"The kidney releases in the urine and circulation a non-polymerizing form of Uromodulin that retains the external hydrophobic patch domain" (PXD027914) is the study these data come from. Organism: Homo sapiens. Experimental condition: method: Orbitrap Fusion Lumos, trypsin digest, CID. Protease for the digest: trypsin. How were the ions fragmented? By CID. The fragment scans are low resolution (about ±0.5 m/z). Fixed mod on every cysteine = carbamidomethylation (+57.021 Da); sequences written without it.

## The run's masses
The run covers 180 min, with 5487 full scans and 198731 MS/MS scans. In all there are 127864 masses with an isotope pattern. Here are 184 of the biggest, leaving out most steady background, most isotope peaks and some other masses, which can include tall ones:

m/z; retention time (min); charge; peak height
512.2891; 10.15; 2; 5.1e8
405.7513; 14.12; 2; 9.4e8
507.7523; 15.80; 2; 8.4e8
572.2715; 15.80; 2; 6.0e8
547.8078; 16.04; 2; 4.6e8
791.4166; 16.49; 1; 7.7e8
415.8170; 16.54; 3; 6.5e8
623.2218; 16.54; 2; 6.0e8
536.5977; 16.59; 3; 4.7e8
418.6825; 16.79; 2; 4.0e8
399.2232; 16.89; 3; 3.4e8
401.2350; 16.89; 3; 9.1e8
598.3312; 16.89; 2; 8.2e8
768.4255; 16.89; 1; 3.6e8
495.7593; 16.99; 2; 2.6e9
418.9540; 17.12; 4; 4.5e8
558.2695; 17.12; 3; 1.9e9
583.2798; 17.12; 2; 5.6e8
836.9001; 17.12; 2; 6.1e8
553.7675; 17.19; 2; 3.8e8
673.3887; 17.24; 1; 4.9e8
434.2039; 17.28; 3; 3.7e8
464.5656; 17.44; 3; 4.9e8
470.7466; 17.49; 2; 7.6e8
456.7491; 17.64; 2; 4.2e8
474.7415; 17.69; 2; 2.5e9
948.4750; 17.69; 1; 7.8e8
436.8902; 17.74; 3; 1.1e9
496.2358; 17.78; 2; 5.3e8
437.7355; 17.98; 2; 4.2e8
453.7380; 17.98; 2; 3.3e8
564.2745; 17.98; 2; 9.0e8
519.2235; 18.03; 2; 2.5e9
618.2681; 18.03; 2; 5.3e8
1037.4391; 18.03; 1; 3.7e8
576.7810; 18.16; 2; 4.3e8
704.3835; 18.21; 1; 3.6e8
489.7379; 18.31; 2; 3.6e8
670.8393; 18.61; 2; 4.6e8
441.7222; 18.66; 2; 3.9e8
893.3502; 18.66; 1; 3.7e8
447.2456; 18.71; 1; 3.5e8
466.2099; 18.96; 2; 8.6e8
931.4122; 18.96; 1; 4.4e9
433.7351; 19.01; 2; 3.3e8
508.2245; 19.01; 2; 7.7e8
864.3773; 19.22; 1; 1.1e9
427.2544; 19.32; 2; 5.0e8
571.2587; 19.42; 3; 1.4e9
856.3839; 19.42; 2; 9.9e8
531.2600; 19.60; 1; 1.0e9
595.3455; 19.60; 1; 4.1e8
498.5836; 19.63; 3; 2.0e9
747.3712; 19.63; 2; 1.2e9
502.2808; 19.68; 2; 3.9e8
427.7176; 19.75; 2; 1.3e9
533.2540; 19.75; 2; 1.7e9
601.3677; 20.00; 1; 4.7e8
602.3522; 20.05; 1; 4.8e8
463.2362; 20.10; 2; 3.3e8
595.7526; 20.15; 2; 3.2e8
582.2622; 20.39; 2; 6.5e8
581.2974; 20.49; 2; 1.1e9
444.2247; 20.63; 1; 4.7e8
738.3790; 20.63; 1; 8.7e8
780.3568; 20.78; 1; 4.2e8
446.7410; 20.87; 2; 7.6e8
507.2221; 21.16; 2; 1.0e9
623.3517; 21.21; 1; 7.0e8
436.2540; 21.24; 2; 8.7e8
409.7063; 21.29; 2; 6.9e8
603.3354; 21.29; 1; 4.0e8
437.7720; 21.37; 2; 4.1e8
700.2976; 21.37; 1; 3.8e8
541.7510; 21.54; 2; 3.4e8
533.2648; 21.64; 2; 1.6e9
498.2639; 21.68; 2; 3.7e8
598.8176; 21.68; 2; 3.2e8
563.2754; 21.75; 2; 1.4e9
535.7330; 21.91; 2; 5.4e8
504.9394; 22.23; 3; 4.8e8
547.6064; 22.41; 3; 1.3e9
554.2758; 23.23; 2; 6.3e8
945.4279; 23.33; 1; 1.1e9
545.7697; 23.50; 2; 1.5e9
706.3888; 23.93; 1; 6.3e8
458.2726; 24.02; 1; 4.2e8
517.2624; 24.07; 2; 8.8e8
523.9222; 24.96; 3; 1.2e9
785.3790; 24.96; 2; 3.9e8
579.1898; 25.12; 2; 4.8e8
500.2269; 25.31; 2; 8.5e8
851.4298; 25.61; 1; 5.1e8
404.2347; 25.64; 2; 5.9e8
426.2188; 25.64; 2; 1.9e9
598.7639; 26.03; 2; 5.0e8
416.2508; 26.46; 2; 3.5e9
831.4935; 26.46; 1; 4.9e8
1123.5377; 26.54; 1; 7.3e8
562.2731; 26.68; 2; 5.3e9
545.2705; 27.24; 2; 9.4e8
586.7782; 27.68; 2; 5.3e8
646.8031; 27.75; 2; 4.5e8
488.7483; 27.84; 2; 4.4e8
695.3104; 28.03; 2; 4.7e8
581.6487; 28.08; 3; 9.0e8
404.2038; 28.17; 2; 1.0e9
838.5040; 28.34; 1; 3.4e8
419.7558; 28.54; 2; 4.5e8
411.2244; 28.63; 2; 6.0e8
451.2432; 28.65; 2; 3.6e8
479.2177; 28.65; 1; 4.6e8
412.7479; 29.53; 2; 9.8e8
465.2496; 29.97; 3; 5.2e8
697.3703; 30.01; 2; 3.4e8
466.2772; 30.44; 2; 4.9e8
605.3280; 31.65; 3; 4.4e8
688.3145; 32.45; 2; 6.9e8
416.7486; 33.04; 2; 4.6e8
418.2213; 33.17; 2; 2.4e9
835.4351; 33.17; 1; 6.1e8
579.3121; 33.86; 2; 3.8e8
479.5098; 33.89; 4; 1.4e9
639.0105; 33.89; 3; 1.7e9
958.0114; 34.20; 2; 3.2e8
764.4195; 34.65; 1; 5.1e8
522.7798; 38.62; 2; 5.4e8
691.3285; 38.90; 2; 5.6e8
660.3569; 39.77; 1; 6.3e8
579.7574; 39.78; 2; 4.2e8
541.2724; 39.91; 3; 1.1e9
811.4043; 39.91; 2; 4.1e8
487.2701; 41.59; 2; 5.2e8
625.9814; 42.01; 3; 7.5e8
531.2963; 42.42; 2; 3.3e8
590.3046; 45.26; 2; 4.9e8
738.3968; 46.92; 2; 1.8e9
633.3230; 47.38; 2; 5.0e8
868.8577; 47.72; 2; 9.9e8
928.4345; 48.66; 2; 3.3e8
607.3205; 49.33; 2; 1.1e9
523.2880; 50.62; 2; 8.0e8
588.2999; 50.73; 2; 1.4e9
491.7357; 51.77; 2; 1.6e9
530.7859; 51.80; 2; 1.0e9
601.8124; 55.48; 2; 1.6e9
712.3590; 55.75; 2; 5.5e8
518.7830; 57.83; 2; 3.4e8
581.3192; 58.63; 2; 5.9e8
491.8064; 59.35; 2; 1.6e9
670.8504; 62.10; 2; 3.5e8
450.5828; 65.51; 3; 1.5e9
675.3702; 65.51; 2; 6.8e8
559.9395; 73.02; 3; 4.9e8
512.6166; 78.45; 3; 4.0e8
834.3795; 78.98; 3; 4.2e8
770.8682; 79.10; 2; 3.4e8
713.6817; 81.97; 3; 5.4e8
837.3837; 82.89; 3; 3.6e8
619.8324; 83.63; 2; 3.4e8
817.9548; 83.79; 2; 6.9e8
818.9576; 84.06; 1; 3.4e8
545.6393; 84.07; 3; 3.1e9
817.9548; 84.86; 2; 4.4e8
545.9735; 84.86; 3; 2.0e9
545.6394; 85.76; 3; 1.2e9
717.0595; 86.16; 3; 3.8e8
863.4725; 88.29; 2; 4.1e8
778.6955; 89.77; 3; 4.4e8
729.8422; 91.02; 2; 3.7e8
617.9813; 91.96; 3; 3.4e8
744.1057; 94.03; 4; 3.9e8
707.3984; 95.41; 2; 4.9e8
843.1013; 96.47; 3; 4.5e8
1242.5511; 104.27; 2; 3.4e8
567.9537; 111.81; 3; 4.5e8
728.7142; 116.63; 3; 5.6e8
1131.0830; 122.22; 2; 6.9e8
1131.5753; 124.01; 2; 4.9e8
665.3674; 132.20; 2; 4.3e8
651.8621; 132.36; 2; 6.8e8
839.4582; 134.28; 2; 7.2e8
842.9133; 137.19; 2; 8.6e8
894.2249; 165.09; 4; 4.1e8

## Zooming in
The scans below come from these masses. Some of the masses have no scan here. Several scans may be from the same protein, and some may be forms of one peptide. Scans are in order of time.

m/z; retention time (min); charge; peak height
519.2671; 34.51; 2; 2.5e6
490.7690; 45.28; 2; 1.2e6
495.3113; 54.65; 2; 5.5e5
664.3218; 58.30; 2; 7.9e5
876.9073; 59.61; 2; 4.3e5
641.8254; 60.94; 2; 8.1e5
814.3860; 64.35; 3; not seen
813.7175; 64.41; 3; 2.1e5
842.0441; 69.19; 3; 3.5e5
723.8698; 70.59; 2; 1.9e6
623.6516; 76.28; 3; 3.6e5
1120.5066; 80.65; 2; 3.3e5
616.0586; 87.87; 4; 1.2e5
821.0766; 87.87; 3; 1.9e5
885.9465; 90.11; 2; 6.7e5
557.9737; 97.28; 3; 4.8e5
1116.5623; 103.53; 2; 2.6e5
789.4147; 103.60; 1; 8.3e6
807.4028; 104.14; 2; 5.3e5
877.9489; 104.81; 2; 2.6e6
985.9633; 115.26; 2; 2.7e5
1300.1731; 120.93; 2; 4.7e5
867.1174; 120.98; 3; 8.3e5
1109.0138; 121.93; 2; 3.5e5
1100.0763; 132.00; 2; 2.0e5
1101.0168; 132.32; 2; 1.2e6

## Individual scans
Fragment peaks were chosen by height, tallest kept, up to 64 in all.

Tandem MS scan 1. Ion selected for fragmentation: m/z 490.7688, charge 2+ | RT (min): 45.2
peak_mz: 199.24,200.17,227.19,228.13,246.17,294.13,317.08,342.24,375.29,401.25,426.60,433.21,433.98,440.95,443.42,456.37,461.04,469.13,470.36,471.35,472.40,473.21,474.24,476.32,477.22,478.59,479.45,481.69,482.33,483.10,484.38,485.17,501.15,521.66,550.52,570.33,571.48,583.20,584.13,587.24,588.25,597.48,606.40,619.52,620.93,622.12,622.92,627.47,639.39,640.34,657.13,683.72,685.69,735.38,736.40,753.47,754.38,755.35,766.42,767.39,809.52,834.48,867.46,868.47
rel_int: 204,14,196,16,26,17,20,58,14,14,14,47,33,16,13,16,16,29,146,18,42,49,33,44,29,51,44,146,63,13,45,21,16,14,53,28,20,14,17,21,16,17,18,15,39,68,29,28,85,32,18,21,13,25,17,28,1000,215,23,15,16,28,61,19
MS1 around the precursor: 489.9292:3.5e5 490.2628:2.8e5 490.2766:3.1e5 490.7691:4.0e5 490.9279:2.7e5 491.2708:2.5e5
Best hit: LLDYTEVK (secure)
From: FRAS1-related extracellular matrix protein 2 (FREM2, Q5SZK8)
Matched peaks:
y2	246.17
y4	476.32
y5	639.39
y6	754.38
y7	867.46
b2	227.19
b3	342.24
b6	735.38
b7	834.48
a2	199.24
parent-H2O++	481.69
y5 iso1	640.34
y6 iso1	755.35
y7 iso1	868.47

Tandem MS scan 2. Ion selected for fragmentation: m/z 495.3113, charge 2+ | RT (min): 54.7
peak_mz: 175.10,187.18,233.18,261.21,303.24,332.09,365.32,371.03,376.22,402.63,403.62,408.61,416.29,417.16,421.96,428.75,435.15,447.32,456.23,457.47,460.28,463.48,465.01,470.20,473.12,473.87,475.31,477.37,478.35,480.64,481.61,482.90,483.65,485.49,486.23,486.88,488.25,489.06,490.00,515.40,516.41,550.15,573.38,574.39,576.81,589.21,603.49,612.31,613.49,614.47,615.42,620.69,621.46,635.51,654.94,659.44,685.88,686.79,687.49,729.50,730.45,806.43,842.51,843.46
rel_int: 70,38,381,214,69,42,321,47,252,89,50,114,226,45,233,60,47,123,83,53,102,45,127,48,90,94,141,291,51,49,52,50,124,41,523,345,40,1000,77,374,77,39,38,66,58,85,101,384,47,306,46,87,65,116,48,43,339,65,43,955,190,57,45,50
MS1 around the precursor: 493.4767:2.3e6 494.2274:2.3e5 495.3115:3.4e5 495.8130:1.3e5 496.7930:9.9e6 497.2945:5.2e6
Best hit: FLDVVLKR (secure)
From: FRAS1-related extracellular matrix protein 2 (FREM2, Q5SZK8)
Matched peaks:
y1	175.10
y2	303.24
y3	416.29
y4	515.40
y5	614.47
y6	729.50
y6++	365.32
y7	842.51
y7++	421.96
b2	261.21
b3	376.22
b4	475.31
b5	574.39
b6	687.49
a2	233.18
a4	447.32
a6	659.44
parent-H2O++	486.23
y3 iso1	417.16
y4 iso1	516.41
y5 iso1	615.42
y6 iso1	730.45

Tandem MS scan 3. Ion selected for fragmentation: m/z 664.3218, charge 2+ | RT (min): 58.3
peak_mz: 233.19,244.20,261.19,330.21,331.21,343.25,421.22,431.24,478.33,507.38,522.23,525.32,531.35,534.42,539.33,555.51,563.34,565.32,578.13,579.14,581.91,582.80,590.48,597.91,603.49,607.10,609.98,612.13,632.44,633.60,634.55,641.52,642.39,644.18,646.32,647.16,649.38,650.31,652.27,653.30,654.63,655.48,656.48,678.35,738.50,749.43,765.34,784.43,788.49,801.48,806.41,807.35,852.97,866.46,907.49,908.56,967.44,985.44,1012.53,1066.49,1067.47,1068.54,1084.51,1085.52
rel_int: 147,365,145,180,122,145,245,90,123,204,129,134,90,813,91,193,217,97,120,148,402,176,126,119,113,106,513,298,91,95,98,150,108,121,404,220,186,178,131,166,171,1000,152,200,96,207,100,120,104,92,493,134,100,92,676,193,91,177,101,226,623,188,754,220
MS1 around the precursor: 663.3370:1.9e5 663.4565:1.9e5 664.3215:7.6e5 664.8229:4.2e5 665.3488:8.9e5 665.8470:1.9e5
Best hit: FLCTGADGYVPK (secure)
From: FRAS1-related extracellular matrix protein 2 (FREM2, Q5SZK8)
Matched peaks:
y2	244.20
y3	343.25
y5	563.34
y6	678.35
y7	749.43
y8	806.41
y9	907.49
y10	1067.47
y10++	534.42
b2	261.19
b3	421.22
b4	522.23
b5	579.14
b7	765.34
b9	985.44
b10	1084.51
y11-H2O++	581.91
b9-H2O	967.44
b10-H2O	1066.49
a2	233.19
parent-H2O++	655.48
y8 iso1	807.35
y9 iso1	908.56
y10 iso1	1068.54
b10 iso1	1085.52

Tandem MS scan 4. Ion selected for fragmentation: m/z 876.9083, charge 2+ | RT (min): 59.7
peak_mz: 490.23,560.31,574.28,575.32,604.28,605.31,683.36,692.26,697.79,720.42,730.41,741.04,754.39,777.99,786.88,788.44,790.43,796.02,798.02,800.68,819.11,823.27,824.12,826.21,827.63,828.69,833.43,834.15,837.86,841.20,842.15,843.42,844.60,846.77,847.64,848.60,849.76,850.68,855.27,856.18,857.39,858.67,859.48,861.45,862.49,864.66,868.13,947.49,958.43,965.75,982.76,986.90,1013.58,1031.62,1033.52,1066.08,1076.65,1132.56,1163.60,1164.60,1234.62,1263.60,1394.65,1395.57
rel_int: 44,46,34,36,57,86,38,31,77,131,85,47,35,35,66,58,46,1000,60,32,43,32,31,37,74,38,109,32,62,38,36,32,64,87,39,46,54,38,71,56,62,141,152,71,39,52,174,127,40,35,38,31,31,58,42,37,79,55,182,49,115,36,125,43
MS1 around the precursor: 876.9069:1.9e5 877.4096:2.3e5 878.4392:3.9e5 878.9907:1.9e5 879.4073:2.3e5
Best hit: TGSICASENIN(deam)DTLTR (secure)
From: FRAS1-related extracellular matrix protein 2 (FREM2, Q5SZK8)
Matched peaks:
y4	490.23
y5	605.31
y6	720.42
y7	833.43
y8	947.49
y9	1076.65
y10	1163.60
y11	1234.62
y12	1394.65
y12++	697.79
y13++	754.39
b10	1033.52
b12	1263.60
b8-H2O	788.44
parent-H2O++	868.13
y10 iso1	1164.60
y12 iso1	1395.57

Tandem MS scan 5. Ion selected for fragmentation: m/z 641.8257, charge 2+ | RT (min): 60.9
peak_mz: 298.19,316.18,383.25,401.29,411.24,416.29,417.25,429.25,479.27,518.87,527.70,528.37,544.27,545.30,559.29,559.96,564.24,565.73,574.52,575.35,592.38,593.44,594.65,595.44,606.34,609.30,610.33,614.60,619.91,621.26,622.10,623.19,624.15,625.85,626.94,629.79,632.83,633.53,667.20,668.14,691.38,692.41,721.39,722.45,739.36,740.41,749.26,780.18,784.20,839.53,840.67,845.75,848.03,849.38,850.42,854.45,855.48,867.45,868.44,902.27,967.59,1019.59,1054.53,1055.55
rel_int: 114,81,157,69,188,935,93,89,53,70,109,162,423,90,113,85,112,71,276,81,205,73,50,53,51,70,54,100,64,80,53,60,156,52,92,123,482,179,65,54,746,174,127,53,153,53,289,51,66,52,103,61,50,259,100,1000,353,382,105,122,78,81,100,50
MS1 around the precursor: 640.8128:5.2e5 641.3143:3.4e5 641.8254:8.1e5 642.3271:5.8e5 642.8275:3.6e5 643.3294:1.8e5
Best hit: LDSIYFQPGSR (secure)
From: FRAS1-related extracellular matrix protein 2 (FREM2, Q5SZK8)
Matched peaks:
y4	416.29
y5	544.27
y6	691.38
y7	854.45
y8	967.59
y9	1054.53
y9++	527.70
b3	316.18
b4	429.25
b5	592.38
b6	739.36
b7	867.45
b3-H2O	298.19
b4-H2O	411.24
b6-H2O	721.39
b7-H2O	849.38
a4	401.29
a7	839.53
parent-H2O++	632.83
y4 iso1	417.25
y5 iso1	545.30
b5 iso1	593.44
y6 iso1	692.41
b6-H2O iso1	722.45
b6 iso1	740.41
y7 iso1	855.48
b7 iso1	868.44
y9 iso1	1055.55

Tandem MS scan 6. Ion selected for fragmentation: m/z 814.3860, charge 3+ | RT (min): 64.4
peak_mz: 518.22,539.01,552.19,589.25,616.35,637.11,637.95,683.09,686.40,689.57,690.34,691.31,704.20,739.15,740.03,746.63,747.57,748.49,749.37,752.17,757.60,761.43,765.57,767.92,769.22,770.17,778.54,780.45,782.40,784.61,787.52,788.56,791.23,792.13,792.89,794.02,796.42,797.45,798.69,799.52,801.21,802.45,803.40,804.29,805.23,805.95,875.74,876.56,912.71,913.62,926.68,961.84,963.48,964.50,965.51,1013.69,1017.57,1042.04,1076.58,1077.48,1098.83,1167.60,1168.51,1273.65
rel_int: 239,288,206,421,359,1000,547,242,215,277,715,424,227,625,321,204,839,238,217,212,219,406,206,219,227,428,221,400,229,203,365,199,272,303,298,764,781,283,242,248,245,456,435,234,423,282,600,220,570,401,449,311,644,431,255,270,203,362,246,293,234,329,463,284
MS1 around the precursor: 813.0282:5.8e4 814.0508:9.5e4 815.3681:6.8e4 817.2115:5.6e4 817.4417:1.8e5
Best hit: AKESAEPM(ox)SGYPVICITACNPK with an M+2 precursor (probable)
From: FRAS1-related extracellular matrix protein 2 (FREM2, Q5SZK8)
Matched peaks:
y4	518.22
y5	589.25
y6	690.34
y7	803.40
y8	963.48
y9	1076.58
y9++	539.01
y11++	637.11
y16++	912.71
b6	616.35
b11	1167.60
b14++	739.15
b16++	875.74
b18++	961.84
b20++	1098.83
y6 iso1	691.31
y7 iso1	804.29
y8 iso1	964.50

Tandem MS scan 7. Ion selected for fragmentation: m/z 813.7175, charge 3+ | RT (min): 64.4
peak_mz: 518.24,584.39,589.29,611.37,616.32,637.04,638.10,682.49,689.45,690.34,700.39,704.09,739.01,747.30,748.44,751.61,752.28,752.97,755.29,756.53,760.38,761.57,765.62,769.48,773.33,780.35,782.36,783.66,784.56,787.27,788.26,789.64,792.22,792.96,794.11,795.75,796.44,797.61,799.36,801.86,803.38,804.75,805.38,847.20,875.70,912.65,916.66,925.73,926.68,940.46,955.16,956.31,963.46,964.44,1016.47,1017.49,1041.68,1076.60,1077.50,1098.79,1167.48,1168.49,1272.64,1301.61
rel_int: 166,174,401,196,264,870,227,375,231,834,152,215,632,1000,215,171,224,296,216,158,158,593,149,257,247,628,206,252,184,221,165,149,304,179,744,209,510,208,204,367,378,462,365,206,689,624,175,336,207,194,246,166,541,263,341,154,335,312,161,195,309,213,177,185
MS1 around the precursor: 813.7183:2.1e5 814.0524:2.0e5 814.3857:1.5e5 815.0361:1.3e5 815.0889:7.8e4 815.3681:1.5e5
Best hit: AKESAEPM(ox)SGYPVICITACNPK (secure)
From: FRAS1-related extracellular matrix protein 2 (FREM2, Q5SZK8)
Matched peaks:
y4	518.24
y5	589.29
y6	690.34
y7	803.38
y8	963.46
y9	1076.60
y11	1272.64
y11++	637.04
y13++	747.30
y16++	912.65
b6	616.32
b11	1167.48
b11++	584.39
b13++	682.49
b14++	739.01
b16++	875.70
b19++	1041.68
b20++	1098.79
y8 iso1	964.44
y9 iso1	1077.50
b11 iso1	1168.49

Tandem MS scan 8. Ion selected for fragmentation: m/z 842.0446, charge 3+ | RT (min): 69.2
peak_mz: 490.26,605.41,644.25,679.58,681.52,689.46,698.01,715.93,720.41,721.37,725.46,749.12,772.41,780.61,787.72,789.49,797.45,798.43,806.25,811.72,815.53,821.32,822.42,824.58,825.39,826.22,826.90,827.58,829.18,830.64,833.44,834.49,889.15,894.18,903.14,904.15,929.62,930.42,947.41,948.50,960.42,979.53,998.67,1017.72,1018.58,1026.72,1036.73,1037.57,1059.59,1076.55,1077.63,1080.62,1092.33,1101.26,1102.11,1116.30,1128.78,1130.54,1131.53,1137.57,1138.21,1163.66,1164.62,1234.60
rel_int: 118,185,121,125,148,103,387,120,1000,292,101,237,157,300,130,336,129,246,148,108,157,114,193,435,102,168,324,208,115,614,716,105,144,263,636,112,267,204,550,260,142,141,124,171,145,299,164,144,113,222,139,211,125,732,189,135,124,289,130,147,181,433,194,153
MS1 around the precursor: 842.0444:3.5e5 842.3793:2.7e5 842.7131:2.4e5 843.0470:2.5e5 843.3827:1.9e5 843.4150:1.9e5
Against scan 4, this peptide measures about 771.31 Da heavier. The peaks in common include that scan's y5, y6, y7, y8, y9, y10, y11 and y12++.
Best hit: YSDYDKTGSICASENIN(deam)DTLTR (secure)
From: FRAS1-related extracellular matrix protein 2 (FREM2, Q5SZK8)
Matched peaks:
y4	490.26
y5	605.41
y6	720.41
y7	833.44
y8	947.41
y9	1076.55
y10	1163.66
y11	1234.60
y12++	698.01
y18++	998.67
y20++	1137.57
b5	644.25
b6	772.41
b10	1130.54
b12++	681.52
b14++	789.49
b16++	903.14
b17++	960.42
b13-H2O++	715.93
b19-H2O++ or y9-NH3	1059.59
y6 iso1	721.37
y7 iso1	834.49
y8 iso1	948.50
y9 iso1	1077.63
b10 iso1	1131.53
y10 iso1	1164.62

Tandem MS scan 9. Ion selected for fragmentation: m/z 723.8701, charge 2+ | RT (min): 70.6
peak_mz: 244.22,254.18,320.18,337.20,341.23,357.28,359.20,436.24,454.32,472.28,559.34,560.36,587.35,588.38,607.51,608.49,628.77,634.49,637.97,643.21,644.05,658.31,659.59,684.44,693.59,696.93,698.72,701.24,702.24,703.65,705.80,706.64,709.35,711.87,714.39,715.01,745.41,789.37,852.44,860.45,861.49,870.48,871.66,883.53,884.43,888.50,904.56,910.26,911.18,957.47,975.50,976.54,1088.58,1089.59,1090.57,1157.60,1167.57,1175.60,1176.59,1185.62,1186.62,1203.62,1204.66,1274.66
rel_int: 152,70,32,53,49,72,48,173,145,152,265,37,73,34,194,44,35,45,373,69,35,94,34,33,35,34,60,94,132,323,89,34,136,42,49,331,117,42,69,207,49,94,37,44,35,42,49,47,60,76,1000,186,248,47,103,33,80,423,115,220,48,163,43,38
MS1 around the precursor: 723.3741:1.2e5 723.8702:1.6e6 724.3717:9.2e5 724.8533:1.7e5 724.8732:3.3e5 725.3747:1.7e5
Best hit: ATVSIN(deam)DSVSDLPK (secure)
From: FRAS1-related extracellular matrix protein 2 (FREM2, Q5SZK8)
Matched peaks:
y3	357.28
y5	559.34
y6	658.31
y7	745.41
y8	860.45
y9	975.50
y10	1088.58
y11	1175.60
y12	1274.66
y12++	637.97
b4	359.20
b6	587.35
b7	702.24
b8	789.37
b9	888.50
b11	1090.57
b12	1203.62
y11-H2O	1157.60
b3-H2O	254.18
b4-H2O	341.23
b7-H2O	684.44
b9-H2O	870.48
b12-H2O	1185.62
y2 or a3	244.22
b5-H2O or y4-H2O	454.32
y4 or b5	472.28
parent-H2O++	715.01
y5 iso1	560.36
y8 iso1	861.49
b9-H2O iso1	871.66
y9 iso1	976.54
y10 iso1	1089.59
y11 iso1	1176.59
b12 iso1	1204.66

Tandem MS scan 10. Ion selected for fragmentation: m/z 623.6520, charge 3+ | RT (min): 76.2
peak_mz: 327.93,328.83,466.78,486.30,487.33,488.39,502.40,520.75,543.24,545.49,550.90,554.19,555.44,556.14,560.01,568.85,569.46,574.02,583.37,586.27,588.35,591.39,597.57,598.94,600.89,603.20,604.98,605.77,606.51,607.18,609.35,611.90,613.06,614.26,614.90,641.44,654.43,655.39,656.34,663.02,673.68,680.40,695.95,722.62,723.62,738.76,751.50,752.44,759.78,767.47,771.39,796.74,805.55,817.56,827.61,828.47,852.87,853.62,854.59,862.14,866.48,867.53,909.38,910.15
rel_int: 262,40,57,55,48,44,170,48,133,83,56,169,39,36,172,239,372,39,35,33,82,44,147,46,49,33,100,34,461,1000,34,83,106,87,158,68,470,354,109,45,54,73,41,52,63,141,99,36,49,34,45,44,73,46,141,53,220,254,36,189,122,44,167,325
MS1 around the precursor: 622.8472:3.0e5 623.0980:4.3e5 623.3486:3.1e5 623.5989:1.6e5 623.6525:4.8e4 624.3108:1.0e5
Best hit: LRYTGPEDADYTNLIK (secure)
From: FRAS1-related extracellular matrix protein 2 (FREM2, Q5SZK8)
Matched peaks:
y5	588.35
y6	751.50
y7	866.48
b7	817.56
b8++	466.78
b9++	502.40
b10++	560.01
b11++	641.44
b14++	805.55
b15++	862.14
b15-H2O++	852.87
y6 iso1	752.44
y7 iso1	867.53

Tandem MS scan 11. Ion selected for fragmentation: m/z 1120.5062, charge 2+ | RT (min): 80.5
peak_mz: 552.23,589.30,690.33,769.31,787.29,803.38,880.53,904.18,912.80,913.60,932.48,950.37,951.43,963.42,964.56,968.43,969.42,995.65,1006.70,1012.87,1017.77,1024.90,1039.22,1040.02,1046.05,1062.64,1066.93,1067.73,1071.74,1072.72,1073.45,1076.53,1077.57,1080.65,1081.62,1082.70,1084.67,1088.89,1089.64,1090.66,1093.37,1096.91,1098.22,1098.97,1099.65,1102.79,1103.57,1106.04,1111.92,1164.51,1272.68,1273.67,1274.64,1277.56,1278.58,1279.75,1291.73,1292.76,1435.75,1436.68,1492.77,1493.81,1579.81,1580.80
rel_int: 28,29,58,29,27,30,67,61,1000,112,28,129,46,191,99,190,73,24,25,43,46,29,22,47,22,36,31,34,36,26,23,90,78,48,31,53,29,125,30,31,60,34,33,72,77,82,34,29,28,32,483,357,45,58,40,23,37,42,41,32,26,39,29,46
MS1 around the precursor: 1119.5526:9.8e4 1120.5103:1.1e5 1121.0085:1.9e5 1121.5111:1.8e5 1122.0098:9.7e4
Against scan 7, the neutral mass is about 199.13 Da lighter. Shared peaks include that scan's y5, y6, y7, y8, y9, y11 and y16++. Moved by the same mass: scan 7's b11 to 968.43 (b9 here).
Best hit: ESAEPM(ox)SGYPVICITACNPK (secure)
From: FRAS1-related extracellular matrix protein 2 (FREM2, Q5SZK8)
Matched peaks:
y5	589.30
y6	690.33
y7	803.38
y8	963.42
y9	1076.53
y11	1272.68
y12	1435.75
y13	1492.77
y14	1579.81
y16++	912.80
b9	968.43
b11	1164.51
b12	1277.56
b8-H2O	787.29
b9-H2O	950.37
b9-H2O iso1	951.43
y8 iso1	964.56
b9 iso1	969.42
y11 iso1	1273.67
b12 iso1	1278.58
y12 iso1	1436.68

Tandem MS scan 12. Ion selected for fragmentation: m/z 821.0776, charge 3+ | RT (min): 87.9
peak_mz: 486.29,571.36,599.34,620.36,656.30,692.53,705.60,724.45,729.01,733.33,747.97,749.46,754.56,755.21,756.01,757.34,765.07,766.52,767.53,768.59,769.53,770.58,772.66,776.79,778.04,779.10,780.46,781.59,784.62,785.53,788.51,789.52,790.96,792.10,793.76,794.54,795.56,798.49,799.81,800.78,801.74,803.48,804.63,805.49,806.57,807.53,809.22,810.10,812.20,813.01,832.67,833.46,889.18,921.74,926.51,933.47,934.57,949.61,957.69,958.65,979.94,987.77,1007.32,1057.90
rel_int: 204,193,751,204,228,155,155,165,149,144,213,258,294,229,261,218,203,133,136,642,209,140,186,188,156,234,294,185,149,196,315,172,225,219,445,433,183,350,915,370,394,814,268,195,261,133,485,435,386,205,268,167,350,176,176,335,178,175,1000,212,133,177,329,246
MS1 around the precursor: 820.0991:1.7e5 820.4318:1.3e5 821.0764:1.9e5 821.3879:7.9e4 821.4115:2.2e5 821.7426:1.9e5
Best hit: EAFTVHLKPDENM(ox)IAEMQLTK (probable)
From: FRAS1-related extracellular matrix protein 2 (FREM2, Q5SZK8)
Matched peaks:
y5	620.36
y6	749.46
y8	933.47
y13++	768.59
y14++	832.67
y15++	889.18
y16++	957.69
y17++	1007.32
y18++	1057.90
b7	798.49
b8	926.51
b13++	765.07
b16++	921.74
b7-H2O	780.46
b7-H2O iso1	781.59
y8 iso1	934.57

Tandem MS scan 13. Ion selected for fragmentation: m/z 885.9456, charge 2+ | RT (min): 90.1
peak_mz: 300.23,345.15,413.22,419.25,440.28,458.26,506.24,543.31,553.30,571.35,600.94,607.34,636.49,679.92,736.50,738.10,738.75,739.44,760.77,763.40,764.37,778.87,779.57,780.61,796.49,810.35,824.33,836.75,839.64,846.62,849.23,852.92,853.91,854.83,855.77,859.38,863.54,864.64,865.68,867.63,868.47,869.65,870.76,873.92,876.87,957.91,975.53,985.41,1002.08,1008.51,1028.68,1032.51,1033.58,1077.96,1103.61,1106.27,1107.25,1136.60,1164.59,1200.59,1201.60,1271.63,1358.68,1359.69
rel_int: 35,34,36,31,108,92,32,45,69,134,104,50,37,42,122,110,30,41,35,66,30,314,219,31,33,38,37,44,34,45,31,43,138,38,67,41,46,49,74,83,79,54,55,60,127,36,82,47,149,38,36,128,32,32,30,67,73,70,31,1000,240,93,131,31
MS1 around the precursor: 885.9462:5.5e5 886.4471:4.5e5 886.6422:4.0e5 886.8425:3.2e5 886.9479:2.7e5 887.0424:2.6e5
Best hit: WLISAPAGPDGVTSPM(ox)R (secure)
From: FRAS1-related extracellular matrix protein 2 (FREM2, Q5SZK8)
Matched peaks:
y3	419.25
y4	506.24
y5	607.34
y7	763.40
y9	975.53
y10	1032.51
y11	1103.61
y12	1200.59
y12++	600.94
y13	1271.63
y13++	636.49
y14	1358.68
y14++	679.92
y15++	736.50
b2	300.23
b3	413.22
b5	571.35
b7	739.44
b8	796.49
b10	1008.51
b12	1164.59
b5-H2O	553.30
a5	543.31
a12	1136.60
parent-H2O++	876.87
y7 iso1	764.37
y10 iso1	1033.58
y12 iso1	1201.60
y14 iso1	1359.69

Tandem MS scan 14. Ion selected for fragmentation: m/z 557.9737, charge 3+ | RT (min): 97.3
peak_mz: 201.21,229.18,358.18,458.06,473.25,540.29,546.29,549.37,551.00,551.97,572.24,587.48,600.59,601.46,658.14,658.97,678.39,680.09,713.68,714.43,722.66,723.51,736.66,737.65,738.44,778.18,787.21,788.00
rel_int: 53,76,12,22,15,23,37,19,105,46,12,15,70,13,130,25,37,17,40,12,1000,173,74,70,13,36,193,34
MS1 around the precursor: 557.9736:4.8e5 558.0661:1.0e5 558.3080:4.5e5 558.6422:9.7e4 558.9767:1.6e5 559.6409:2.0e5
Best hit: VEEDVGELFIPIRR (probable)
From: FRAS1-related extracellular matrix protein 2 (FREM2, Q5SZK8)
Matched peaks:
y7++	458.06
y9++	551.00
y10++	600.59
y11++	658.14
y12++	722.66
y13++	787.21
b2	229.18
b3	358.18
a2	201.21

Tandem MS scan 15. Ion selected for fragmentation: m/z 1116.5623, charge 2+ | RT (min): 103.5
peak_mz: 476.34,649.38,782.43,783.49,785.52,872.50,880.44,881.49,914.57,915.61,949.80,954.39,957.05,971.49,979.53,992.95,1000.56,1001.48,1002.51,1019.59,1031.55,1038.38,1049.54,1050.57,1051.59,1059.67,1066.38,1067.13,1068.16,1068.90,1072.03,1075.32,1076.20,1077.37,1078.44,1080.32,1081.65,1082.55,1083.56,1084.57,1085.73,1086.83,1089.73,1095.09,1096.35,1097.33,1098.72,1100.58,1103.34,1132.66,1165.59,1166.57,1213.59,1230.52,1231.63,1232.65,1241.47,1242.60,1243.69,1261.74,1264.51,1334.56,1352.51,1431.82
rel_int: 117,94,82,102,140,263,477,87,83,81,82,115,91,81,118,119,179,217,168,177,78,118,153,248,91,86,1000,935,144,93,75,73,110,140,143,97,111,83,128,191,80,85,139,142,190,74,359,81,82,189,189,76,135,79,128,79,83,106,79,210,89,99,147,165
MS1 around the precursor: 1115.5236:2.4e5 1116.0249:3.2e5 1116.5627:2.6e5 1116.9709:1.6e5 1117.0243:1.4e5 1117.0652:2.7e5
Best hit: AVNTNGDEGLELM(ox)SPIVTISR (probable)
From: FRAS1-related extracellular matrix protein 2 (FREM2, Q5SZK8)
Matched peaks:
y4	476.34
y7	785.52
y8	872.50
y9	1019.59
y10	1132.66
y11	1261.74
y13	1431.82
y19++	1031.55
b10	971.49
b11	1100.58
b12	1213.59
y20-H2O++	1072.03
b10-NH3	954.39
b11-NH3	1083.56

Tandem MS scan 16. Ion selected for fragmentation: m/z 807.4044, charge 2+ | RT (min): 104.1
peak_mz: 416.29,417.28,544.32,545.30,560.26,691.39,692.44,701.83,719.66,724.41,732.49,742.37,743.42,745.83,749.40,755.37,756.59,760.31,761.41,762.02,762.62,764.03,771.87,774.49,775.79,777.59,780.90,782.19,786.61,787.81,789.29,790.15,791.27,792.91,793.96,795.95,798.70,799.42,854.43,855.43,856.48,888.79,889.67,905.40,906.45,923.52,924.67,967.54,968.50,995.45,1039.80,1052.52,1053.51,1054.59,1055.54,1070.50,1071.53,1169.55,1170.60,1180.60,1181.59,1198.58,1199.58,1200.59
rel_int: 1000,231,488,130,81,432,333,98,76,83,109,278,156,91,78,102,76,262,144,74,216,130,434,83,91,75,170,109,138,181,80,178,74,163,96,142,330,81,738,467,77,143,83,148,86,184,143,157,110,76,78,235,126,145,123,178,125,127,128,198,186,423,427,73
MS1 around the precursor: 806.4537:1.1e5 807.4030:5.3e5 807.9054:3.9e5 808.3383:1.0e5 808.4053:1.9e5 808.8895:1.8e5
Against scan 5, this peptide measures about 331.16 Da heavier. Recurring here: scan 5's y4, y5, y6, y7, y8 and y9. Shifted by that mass: scan 5's b4 to 760.31 (b7 here), b5 to 923.52 (b8 here), b6 to 1070.50 (b9 here), b7 to 1198.58 (b10 here).
Best hit: MVTLDSIYFQPGSR (secure)
From: FRAS1-related extracellular matrix protein 2 (FREM2, Q5SZK8)
Matched peaks:
y4	416.29
y5	544.32
y6	691.39
y7	854.43
y8	967.54
y9	1054.59
y10	1169.55
b5	560.26
b7	760.31
b8	923.52
b9	1070.50
b10	1198.58
b7-H2O	742.37
b8-H2O	905.40
b9-H2O	1052.52
b10-H2O	1180.60
a10	1170.60
parent-H2O++	798.70
y5 iso1	545.30
b7-H2O iso1	743.42
b7 iso1	761.41
y7 iso1	855.43
b8-H2O iso1	906.45
y8 iso1	968.50
b9-H2O iso1	1053.51
y9 iso1	1055.54
b9 iso1	1071.53

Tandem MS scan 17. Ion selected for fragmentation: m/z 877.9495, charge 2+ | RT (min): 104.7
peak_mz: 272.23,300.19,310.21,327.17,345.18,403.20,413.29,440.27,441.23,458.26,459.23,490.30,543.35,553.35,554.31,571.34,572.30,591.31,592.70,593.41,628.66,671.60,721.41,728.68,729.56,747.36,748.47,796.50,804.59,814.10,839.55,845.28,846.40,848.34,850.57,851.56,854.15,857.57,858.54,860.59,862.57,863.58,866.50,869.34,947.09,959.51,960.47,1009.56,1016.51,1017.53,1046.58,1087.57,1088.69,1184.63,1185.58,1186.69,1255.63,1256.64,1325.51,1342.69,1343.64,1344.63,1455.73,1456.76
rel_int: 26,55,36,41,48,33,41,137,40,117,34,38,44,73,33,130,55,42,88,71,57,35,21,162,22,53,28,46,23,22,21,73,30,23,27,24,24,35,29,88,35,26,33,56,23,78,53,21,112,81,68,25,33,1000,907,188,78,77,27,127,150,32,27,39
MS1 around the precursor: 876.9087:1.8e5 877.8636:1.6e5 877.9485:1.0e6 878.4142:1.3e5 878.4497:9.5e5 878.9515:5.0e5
Compared with scan 13, the neutral mass is about 15.99 Da lighter. Shared peaks include scan 13's b2, b3, b5 and b8. Shifted by that mass: that scan's y3 to 403.20, y4 to 490.30, y5 to 591.31, y7 to 747.36, y9 to 959.51.
Best hit: WLISAPAGPDGVTSPMR (secure)
From: FRAS1-related extracellular matrix protein 2 (FREM2, Q5SZK8)
Matched peaks:
y3	403.20
y4	490.30
y5	591.31
y7	747.36
y8	862.57
y9	959.51
y10	1016.51
y11	1087.57
y12	1184.63
y12++	592.70
y13	1255.63
y14	1342.69
y15	1455.73
y15++	728.68
b2	300.19
b3	413.29
b5	571.34
b8	796.50
b5-H2O	553.35
b7-H2O	721.41
a2	272.23
a5	543.35
b5 iso1	572.30
y7 iso1	748.47
y9 iso1	960.47
y10 iso1	1017.53
y12 iso1	1185.58
y13 iso1	1256.64

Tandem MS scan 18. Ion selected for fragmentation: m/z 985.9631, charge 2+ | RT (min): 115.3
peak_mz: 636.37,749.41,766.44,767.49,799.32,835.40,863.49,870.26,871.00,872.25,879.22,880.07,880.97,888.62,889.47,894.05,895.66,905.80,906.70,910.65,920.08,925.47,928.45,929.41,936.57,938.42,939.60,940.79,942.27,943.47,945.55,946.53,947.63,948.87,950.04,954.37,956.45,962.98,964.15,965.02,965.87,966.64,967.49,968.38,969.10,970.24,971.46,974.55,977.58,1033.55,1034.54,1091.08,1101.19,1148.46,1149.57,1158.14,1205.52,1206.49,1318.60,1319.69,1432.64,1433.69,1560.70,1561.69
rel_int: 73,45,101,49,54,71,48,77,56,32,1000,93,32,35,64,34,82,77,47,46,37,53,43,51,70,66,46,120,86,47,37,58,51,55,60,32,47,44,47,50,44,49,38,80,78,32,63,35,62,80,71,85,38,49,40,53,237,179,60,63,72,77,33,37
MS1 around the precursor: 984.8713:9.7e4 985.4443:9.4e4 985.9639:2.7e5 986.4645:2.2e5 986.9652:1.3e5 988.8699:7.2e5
Best hit: VDPVQNLGDSFYCSIEK (secure)
From: FRAS1-related extracellular matrix protein 2 (FREM2, Q5SZK8)
Matched peaks:
y6	799.32
y7	946.53
y8	1033.55
y9	1148.46
y10	1205.52
y12	1432.64
y13	1560.70
y15++	879.22
b7	766.44
b9	938.42
y7-H2O	928.45
y7-NH3	929.41
b7-NH3	749.41
b7 iso1	767.49
b9 iso1	939.60
y9 iso1	1149.57
y10 iso1	1206.49
y12 iso1	1433.69
y13 iso1	1561.69

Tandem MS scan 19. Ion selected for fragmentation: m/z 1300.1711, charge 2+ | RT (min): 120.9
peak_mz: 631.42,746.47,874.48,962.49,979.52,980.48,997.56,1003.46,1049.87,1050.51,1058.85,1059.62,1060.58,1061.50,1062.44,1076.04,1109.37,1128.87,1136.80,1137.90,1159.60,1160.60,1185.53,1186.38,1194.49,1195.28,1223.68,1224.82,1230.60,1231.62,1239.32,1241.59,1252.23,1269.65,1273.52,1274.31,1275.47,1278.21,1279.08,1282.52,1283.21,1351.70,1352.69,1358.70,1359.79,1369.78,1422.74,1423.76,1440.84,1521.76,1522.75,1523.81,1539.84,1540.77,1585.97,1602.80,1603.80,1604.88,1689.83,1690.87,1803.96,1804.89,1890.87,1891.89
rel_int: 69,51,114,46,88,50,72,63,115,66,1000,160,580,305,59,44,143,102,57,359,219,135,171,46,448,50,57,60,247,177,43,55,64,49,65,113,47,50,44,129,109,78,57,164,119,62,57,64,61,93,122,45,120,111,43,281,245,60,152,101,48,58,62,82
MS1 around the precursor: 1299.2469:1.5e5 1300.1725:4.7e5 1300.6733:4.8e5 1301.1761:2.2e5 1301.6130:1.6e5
Best hit: LVLGTPQSNSPFGAAVGEQN(deam)ETLIR (probable); LVLGTPQSNSPFGAAVGEQ(deam)NETLIR (outside chance)
The fragments leave the site open.
From: FRAS1-related extracellular matrix protein 2 (FREM2, Q5SZK8)
Matched peaks (first sequence):
y5	631.42
y6	746.47
y7	874.48
y8	1003.46
y9	1060.58
y10	1159.60
y11	1230.60
y13	1358.70
y15	1602.80
y16	1689.83
y17	1803.96
y18	1890.87
y20++	1058.85
y21++	1109.37
y22++	1137.90
y23++	1194.49
b10	997.56
b12	1241.59
b14	1369.78
b15	1440.84
b16	1539.84
b10-H2O	979.52
b12-H2O	1223.68
b14-H2O	1351.70
b15-H2O	1422.74
b15-NH3	1423.76
b16-H2O	1521.76
b16-NH3	1522.75
y9 iso1	1061.50
y10 iso1	1160.60
y11 iso1	1231.62
y13 iso1	1359.79
b16-NH3 iso1	1523.81
b16 iso1	1540.77
y15 iso1	1603.80
y16 iso1	1690.87
y17 iso1	1804.89
y18 iso1	1891.89

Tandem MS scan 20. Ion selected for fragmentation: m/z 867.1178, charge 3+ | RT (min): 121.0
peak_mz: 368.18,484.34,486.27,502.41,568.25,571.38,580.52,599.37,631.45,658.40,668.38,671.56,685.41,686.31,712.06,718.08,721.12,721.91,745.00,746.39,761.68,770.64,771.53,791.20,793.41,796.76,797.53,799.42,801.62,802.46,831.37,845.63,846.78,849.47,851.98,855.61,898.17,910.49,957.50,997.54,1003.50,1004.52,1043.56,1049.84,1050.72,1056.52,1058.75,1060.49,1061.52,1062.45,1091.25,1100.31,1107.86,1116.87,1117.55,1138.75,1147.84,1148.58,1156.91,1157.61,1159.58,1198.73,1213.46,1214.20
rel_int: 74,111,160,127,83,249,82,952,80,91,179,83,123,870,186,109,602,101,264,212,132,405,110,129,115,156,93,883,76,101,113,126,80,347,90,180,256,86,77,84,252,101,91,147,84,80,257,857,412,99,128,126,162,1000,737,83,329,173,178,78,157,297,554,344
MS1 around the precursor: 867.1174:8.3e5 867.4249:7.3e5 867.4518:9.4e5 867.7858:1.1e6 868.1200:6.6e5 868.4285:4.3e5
The same neutral mass as scan 19, at another charge and at about the same time. Shared peaks include that scan's b10, y5, y6, y8, y9, y10 and y20++.
Best hit: LVLGTPQSNSPFGAAVGEQN(deam)ETLIR (favoured); LVLGTPQSNSPFGAAVGEQ(deam)NETLIR (outside chance)
The fragments leave the site open.
From: FRAS1-related extracellular matrix protein 2 (FREM2, Q5SZK8)
Matched peaks (first sequence):
y4	502.41
y5	631.45
y6	746.39
y8	1003.50
y9	1060.49
y10	1159.58
y10++	580.52
y16++	845.63
y20++	1058.75
b5	484.34
b9	910.49
b10	997.54
b14++	685.41
b15++	721.12
b16++	770.64
b23++	1156.91
b24++	1213.46
y9-NH3	1043.56
b15-H2O++	712.06
b22-H2O++	1091.25
b23-H2O++	1147.84
b21++ or y20-H2O++	1049.84
b22++ or y21-H2O++	1100.31
y8 iso1	1004.52
y9 iso1	1061.52

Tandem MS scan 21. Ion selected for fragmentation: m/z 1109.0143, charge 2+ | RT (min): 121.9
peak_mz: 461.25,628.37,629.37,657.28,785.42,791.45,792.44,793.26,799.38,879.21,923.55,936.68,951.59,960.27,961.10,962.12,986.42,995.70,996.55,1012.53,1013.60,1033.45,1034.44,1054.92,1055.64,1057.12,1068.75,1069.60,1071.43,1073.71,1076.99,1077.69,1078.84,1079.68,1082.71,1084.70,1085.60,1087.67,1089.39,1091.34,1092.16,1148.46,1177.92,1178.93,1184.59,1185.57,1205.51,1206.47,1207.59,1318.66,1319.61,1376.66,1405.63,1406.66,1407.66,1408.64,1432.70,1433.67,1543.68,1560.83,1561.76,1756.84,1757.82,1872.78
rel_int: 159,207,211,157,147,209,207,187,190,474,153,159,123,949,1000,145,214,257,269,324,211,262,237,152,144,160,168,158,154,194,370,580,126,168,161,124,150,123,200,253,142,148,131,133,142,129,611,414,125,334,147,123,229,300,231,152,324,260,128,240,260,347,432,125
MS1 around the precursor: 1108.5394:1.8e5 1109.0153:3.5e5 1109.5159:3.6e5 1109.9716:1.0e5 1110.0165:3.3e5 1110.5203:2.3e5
Against scan 18, this peptide measures about 246.10 Da heavier. Recurring here: that scan's y6, y8, y9, y10, y12, y13 and y15++. Shifted by that mass: scan 18's b7 to 1012.53 (b9 here), b9 to 1184.59 (b11 here).
Best hit: VM(ox)VDPVQNLGDSFYCSIEK (secure)
From: FRAS1-related extracellular matrix protein 2 (FREM2, Q5SZK8)
Matched peaks:
y6	799.38
y8	1033.45
y9	1148.46
y10	1205.51
y11	1318.66
y12	1432.70
y13	1560.83
y15	1756.84
y15++	879.21
y16++	936.68
b4	461.25
b6	657.28
b7	785.42
b9	1012.53
b10	1069.60
b11	1184.59
y13-NH3	1543.68
a6	629.37
b9 iso1	1013.60
b11 iso1	1185.57
y10 iso1	1206.47
y11 iso1	1319.61
y12 iso1	1433.67
y13 iso1	1561.76
y15 iso1	1757.82

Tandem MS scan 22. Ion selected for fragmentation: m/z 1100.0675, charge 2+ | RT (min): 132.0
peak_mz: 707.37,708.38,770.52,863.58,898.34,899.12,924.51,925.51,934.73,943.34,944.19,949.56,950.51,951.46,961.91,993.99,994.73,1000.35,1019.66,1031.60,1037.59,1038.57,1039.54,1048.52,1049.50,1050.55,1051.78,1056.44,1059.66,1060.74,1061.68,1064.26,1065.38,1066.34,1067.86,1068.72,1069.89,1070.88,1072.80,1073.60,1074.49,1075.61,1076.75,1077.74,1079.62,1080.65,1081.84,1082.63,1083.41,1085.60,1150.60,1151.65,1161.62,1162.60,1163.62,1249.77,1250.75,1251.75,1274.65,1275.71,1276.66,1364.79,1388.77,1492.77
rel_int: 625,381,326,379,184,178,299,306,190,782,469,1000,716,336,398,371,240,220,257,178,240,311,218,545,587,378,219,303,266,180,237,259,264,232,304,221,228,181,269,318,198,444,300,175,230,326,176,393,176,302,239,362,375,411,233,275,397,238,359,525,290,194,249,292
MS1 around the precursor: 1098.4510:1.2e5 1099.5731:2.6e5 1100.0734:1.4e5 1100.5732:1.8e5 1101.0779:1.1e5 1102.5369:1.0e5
Best hit: LAVDDPEAILLVN(deam)QPGSDGFK (favoured); LAVDDPEAILLVNQ(deam)PGSDGFK (outside chance)
The fragments leave the site open.
From: FRAS1-related extracellular matrix protein 2 (FREM2, Q5SZK8)
Matched peaks (first sequence):
y7	707.37
y10	1049.50
y11	1162.60
y12	1275.71
y13	1388.77
b9	924.51
b10	1037.59
b11	1150.60
b12	1249.77
b13	1364.79
b14	1492.77
b10-H2O	1019.66
y10 iso1	1050.55
y11 iso1	1163.62
y12 iso1	1276.66

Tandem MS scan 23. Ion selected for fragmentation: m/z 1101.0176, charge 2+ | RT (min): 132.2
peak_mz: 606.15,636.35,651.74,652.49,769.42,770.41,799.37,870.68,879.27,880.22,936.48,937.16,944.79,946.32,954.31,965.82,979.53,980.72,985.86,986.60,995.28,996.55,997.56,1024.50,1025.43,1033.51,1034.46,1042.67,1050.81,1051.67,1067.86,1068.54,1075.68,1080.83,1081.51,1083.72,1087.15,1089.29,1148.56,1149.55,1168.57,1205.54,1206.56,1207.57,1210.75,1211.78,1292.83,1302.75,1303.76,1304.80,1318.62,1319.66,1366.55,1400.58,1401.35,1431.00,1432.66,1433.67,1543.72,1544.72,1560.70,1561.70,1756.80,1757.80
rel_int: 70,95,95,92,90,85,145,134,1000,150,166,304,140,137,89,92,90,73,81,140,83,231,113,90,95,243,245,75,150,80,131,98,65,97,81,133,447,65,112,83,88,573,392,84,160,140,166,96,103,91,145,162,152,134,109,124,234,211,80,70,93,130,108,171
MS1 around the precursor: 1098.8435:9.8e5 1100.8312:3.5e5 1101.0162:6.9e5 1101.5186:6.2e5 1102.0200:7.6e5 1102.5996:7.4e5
Compared with scan 21, this peptide measures about 15.99 Da lighter. Recurring here: that scan's y9, y10, y11, y12, y13, y15, y15++ and y16++. Moved by the same mass: scan 21's b7 to 769.42, b9 to 996.55, b11 to 1168.57.
Best hit: VMVDPVQNLGDSFYCSIEK (secure)
From: FRAS1-related extracellular matrix protein 2 (FREM2, Q5SZK8)
Matched peaks:
y5	636.35
y6	799.37
y7	946.32
y8	1033.51
y9	1148.56
y10	1205.54
y11	1318.62
y12	1432.66
y13	1560.70
y15	1756.80
y15++	879.27
y16++	936.48
b7	769.42
b9	996.55
b11	1168.57
y13-NH3	1543.72
y18-H2O++	1042.67
b9-NH3	979.53
b9 iso1	997.56
y9 iso1	1149.55
y10 iso1	1206.56
y12 iso1	1433.67
y13-NH3 iso1	1544.72

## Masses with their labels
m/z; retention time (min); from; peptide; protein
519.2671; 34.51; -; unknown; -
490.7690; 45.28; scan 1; LLDYTEVK; FREM2
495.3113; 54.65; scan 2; FLDVVLKR; FREM2
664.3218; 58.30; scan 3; FLCTGADGYVPK; FREM2
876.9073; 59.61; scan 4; TGSICASENIN(deam)DTLTR; FREM2
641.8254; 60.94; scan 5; LDSIYFQPGSR; FREM2
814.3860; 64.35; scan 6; AKESAEPM(ox)SGYPVICITACNPK with an M+2 precursor; FREM2
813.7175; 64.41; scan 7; AKESAEPM(ox)SGYPVICITACNPK; FREM2
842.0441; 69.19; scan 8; YSDYDKTGSICASENIN(deam)DTLTR; FREM2
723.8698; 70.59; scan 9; ATVSIN(deam)DSVSDLPK; FREM2
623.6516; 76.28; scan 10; LRYTGPEDADYTNLIK; FREM2
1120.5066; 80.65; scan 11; ESAEPM(ox)SGYPVICITACNPK; FREM2
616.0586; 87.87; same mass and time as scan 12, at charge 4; EAFTVHLKPDENM(ox)IAEMQLTK; FREM2
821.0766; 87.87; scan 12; EAFTVHLKPDENM(ox)IAEMQLTK; FREM2
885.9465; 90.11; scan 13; WLISAPAGPDGVTSPM(ox)R; FREM2
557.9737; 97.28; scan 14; VEEDVGELFIPIRR; FREM2
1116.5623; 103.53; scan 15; AVNTNGDEGLELM(ox)SPIVTISR; FREM2
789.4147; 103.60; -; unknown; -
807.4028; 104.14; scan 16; MVTLDSIYFQPGSR; FREM2
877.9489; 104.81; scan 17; WLISAPAGPDGVTSPMR; FREM2
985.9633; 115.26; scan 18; VDPVQNLGDSFYCSIEK; FREM2
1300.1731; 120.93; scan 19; LVLGTPQSNSPFGAAVGEQN(deam)ETLIR (site uncertain); FREM2
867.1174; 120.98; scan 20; LVLGTPQSNSPFGAAVGEQN(deam)ETLIR (site uncertain); FREM2
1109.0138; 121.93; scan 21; VM(ox)VDPVQNLGDSFYCSIEK; FREM2
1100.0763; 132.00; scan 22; LAVDDPEAILLVN(deam)QPGSDGFK (site uncertain); FREM2
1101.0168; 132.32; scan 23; VMVDPVQNLGDSFYCSIEK; FREM2

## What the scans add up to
- Scans 1, 2, 3, 4, 5, 6, 7, 8, 9, 10, 11, 12, 13, 14, 15, 16, 17, 18, 19, 20, 21, 22 and 23: 19 peptides of FRAS1-related extracellular matrix protein 2 (FREM2, Q5SZK8). These scans cover residues 1786-1793, 1893-1906, 2116-2129, 2217-2241, 2335-2355, 2389-2432, 2435-2451, 2464-2477, 2484-2504, 2526-2541, 2583-2590, 2898-2916, 2918-2929 and 2974-2994 of its 3169 residues.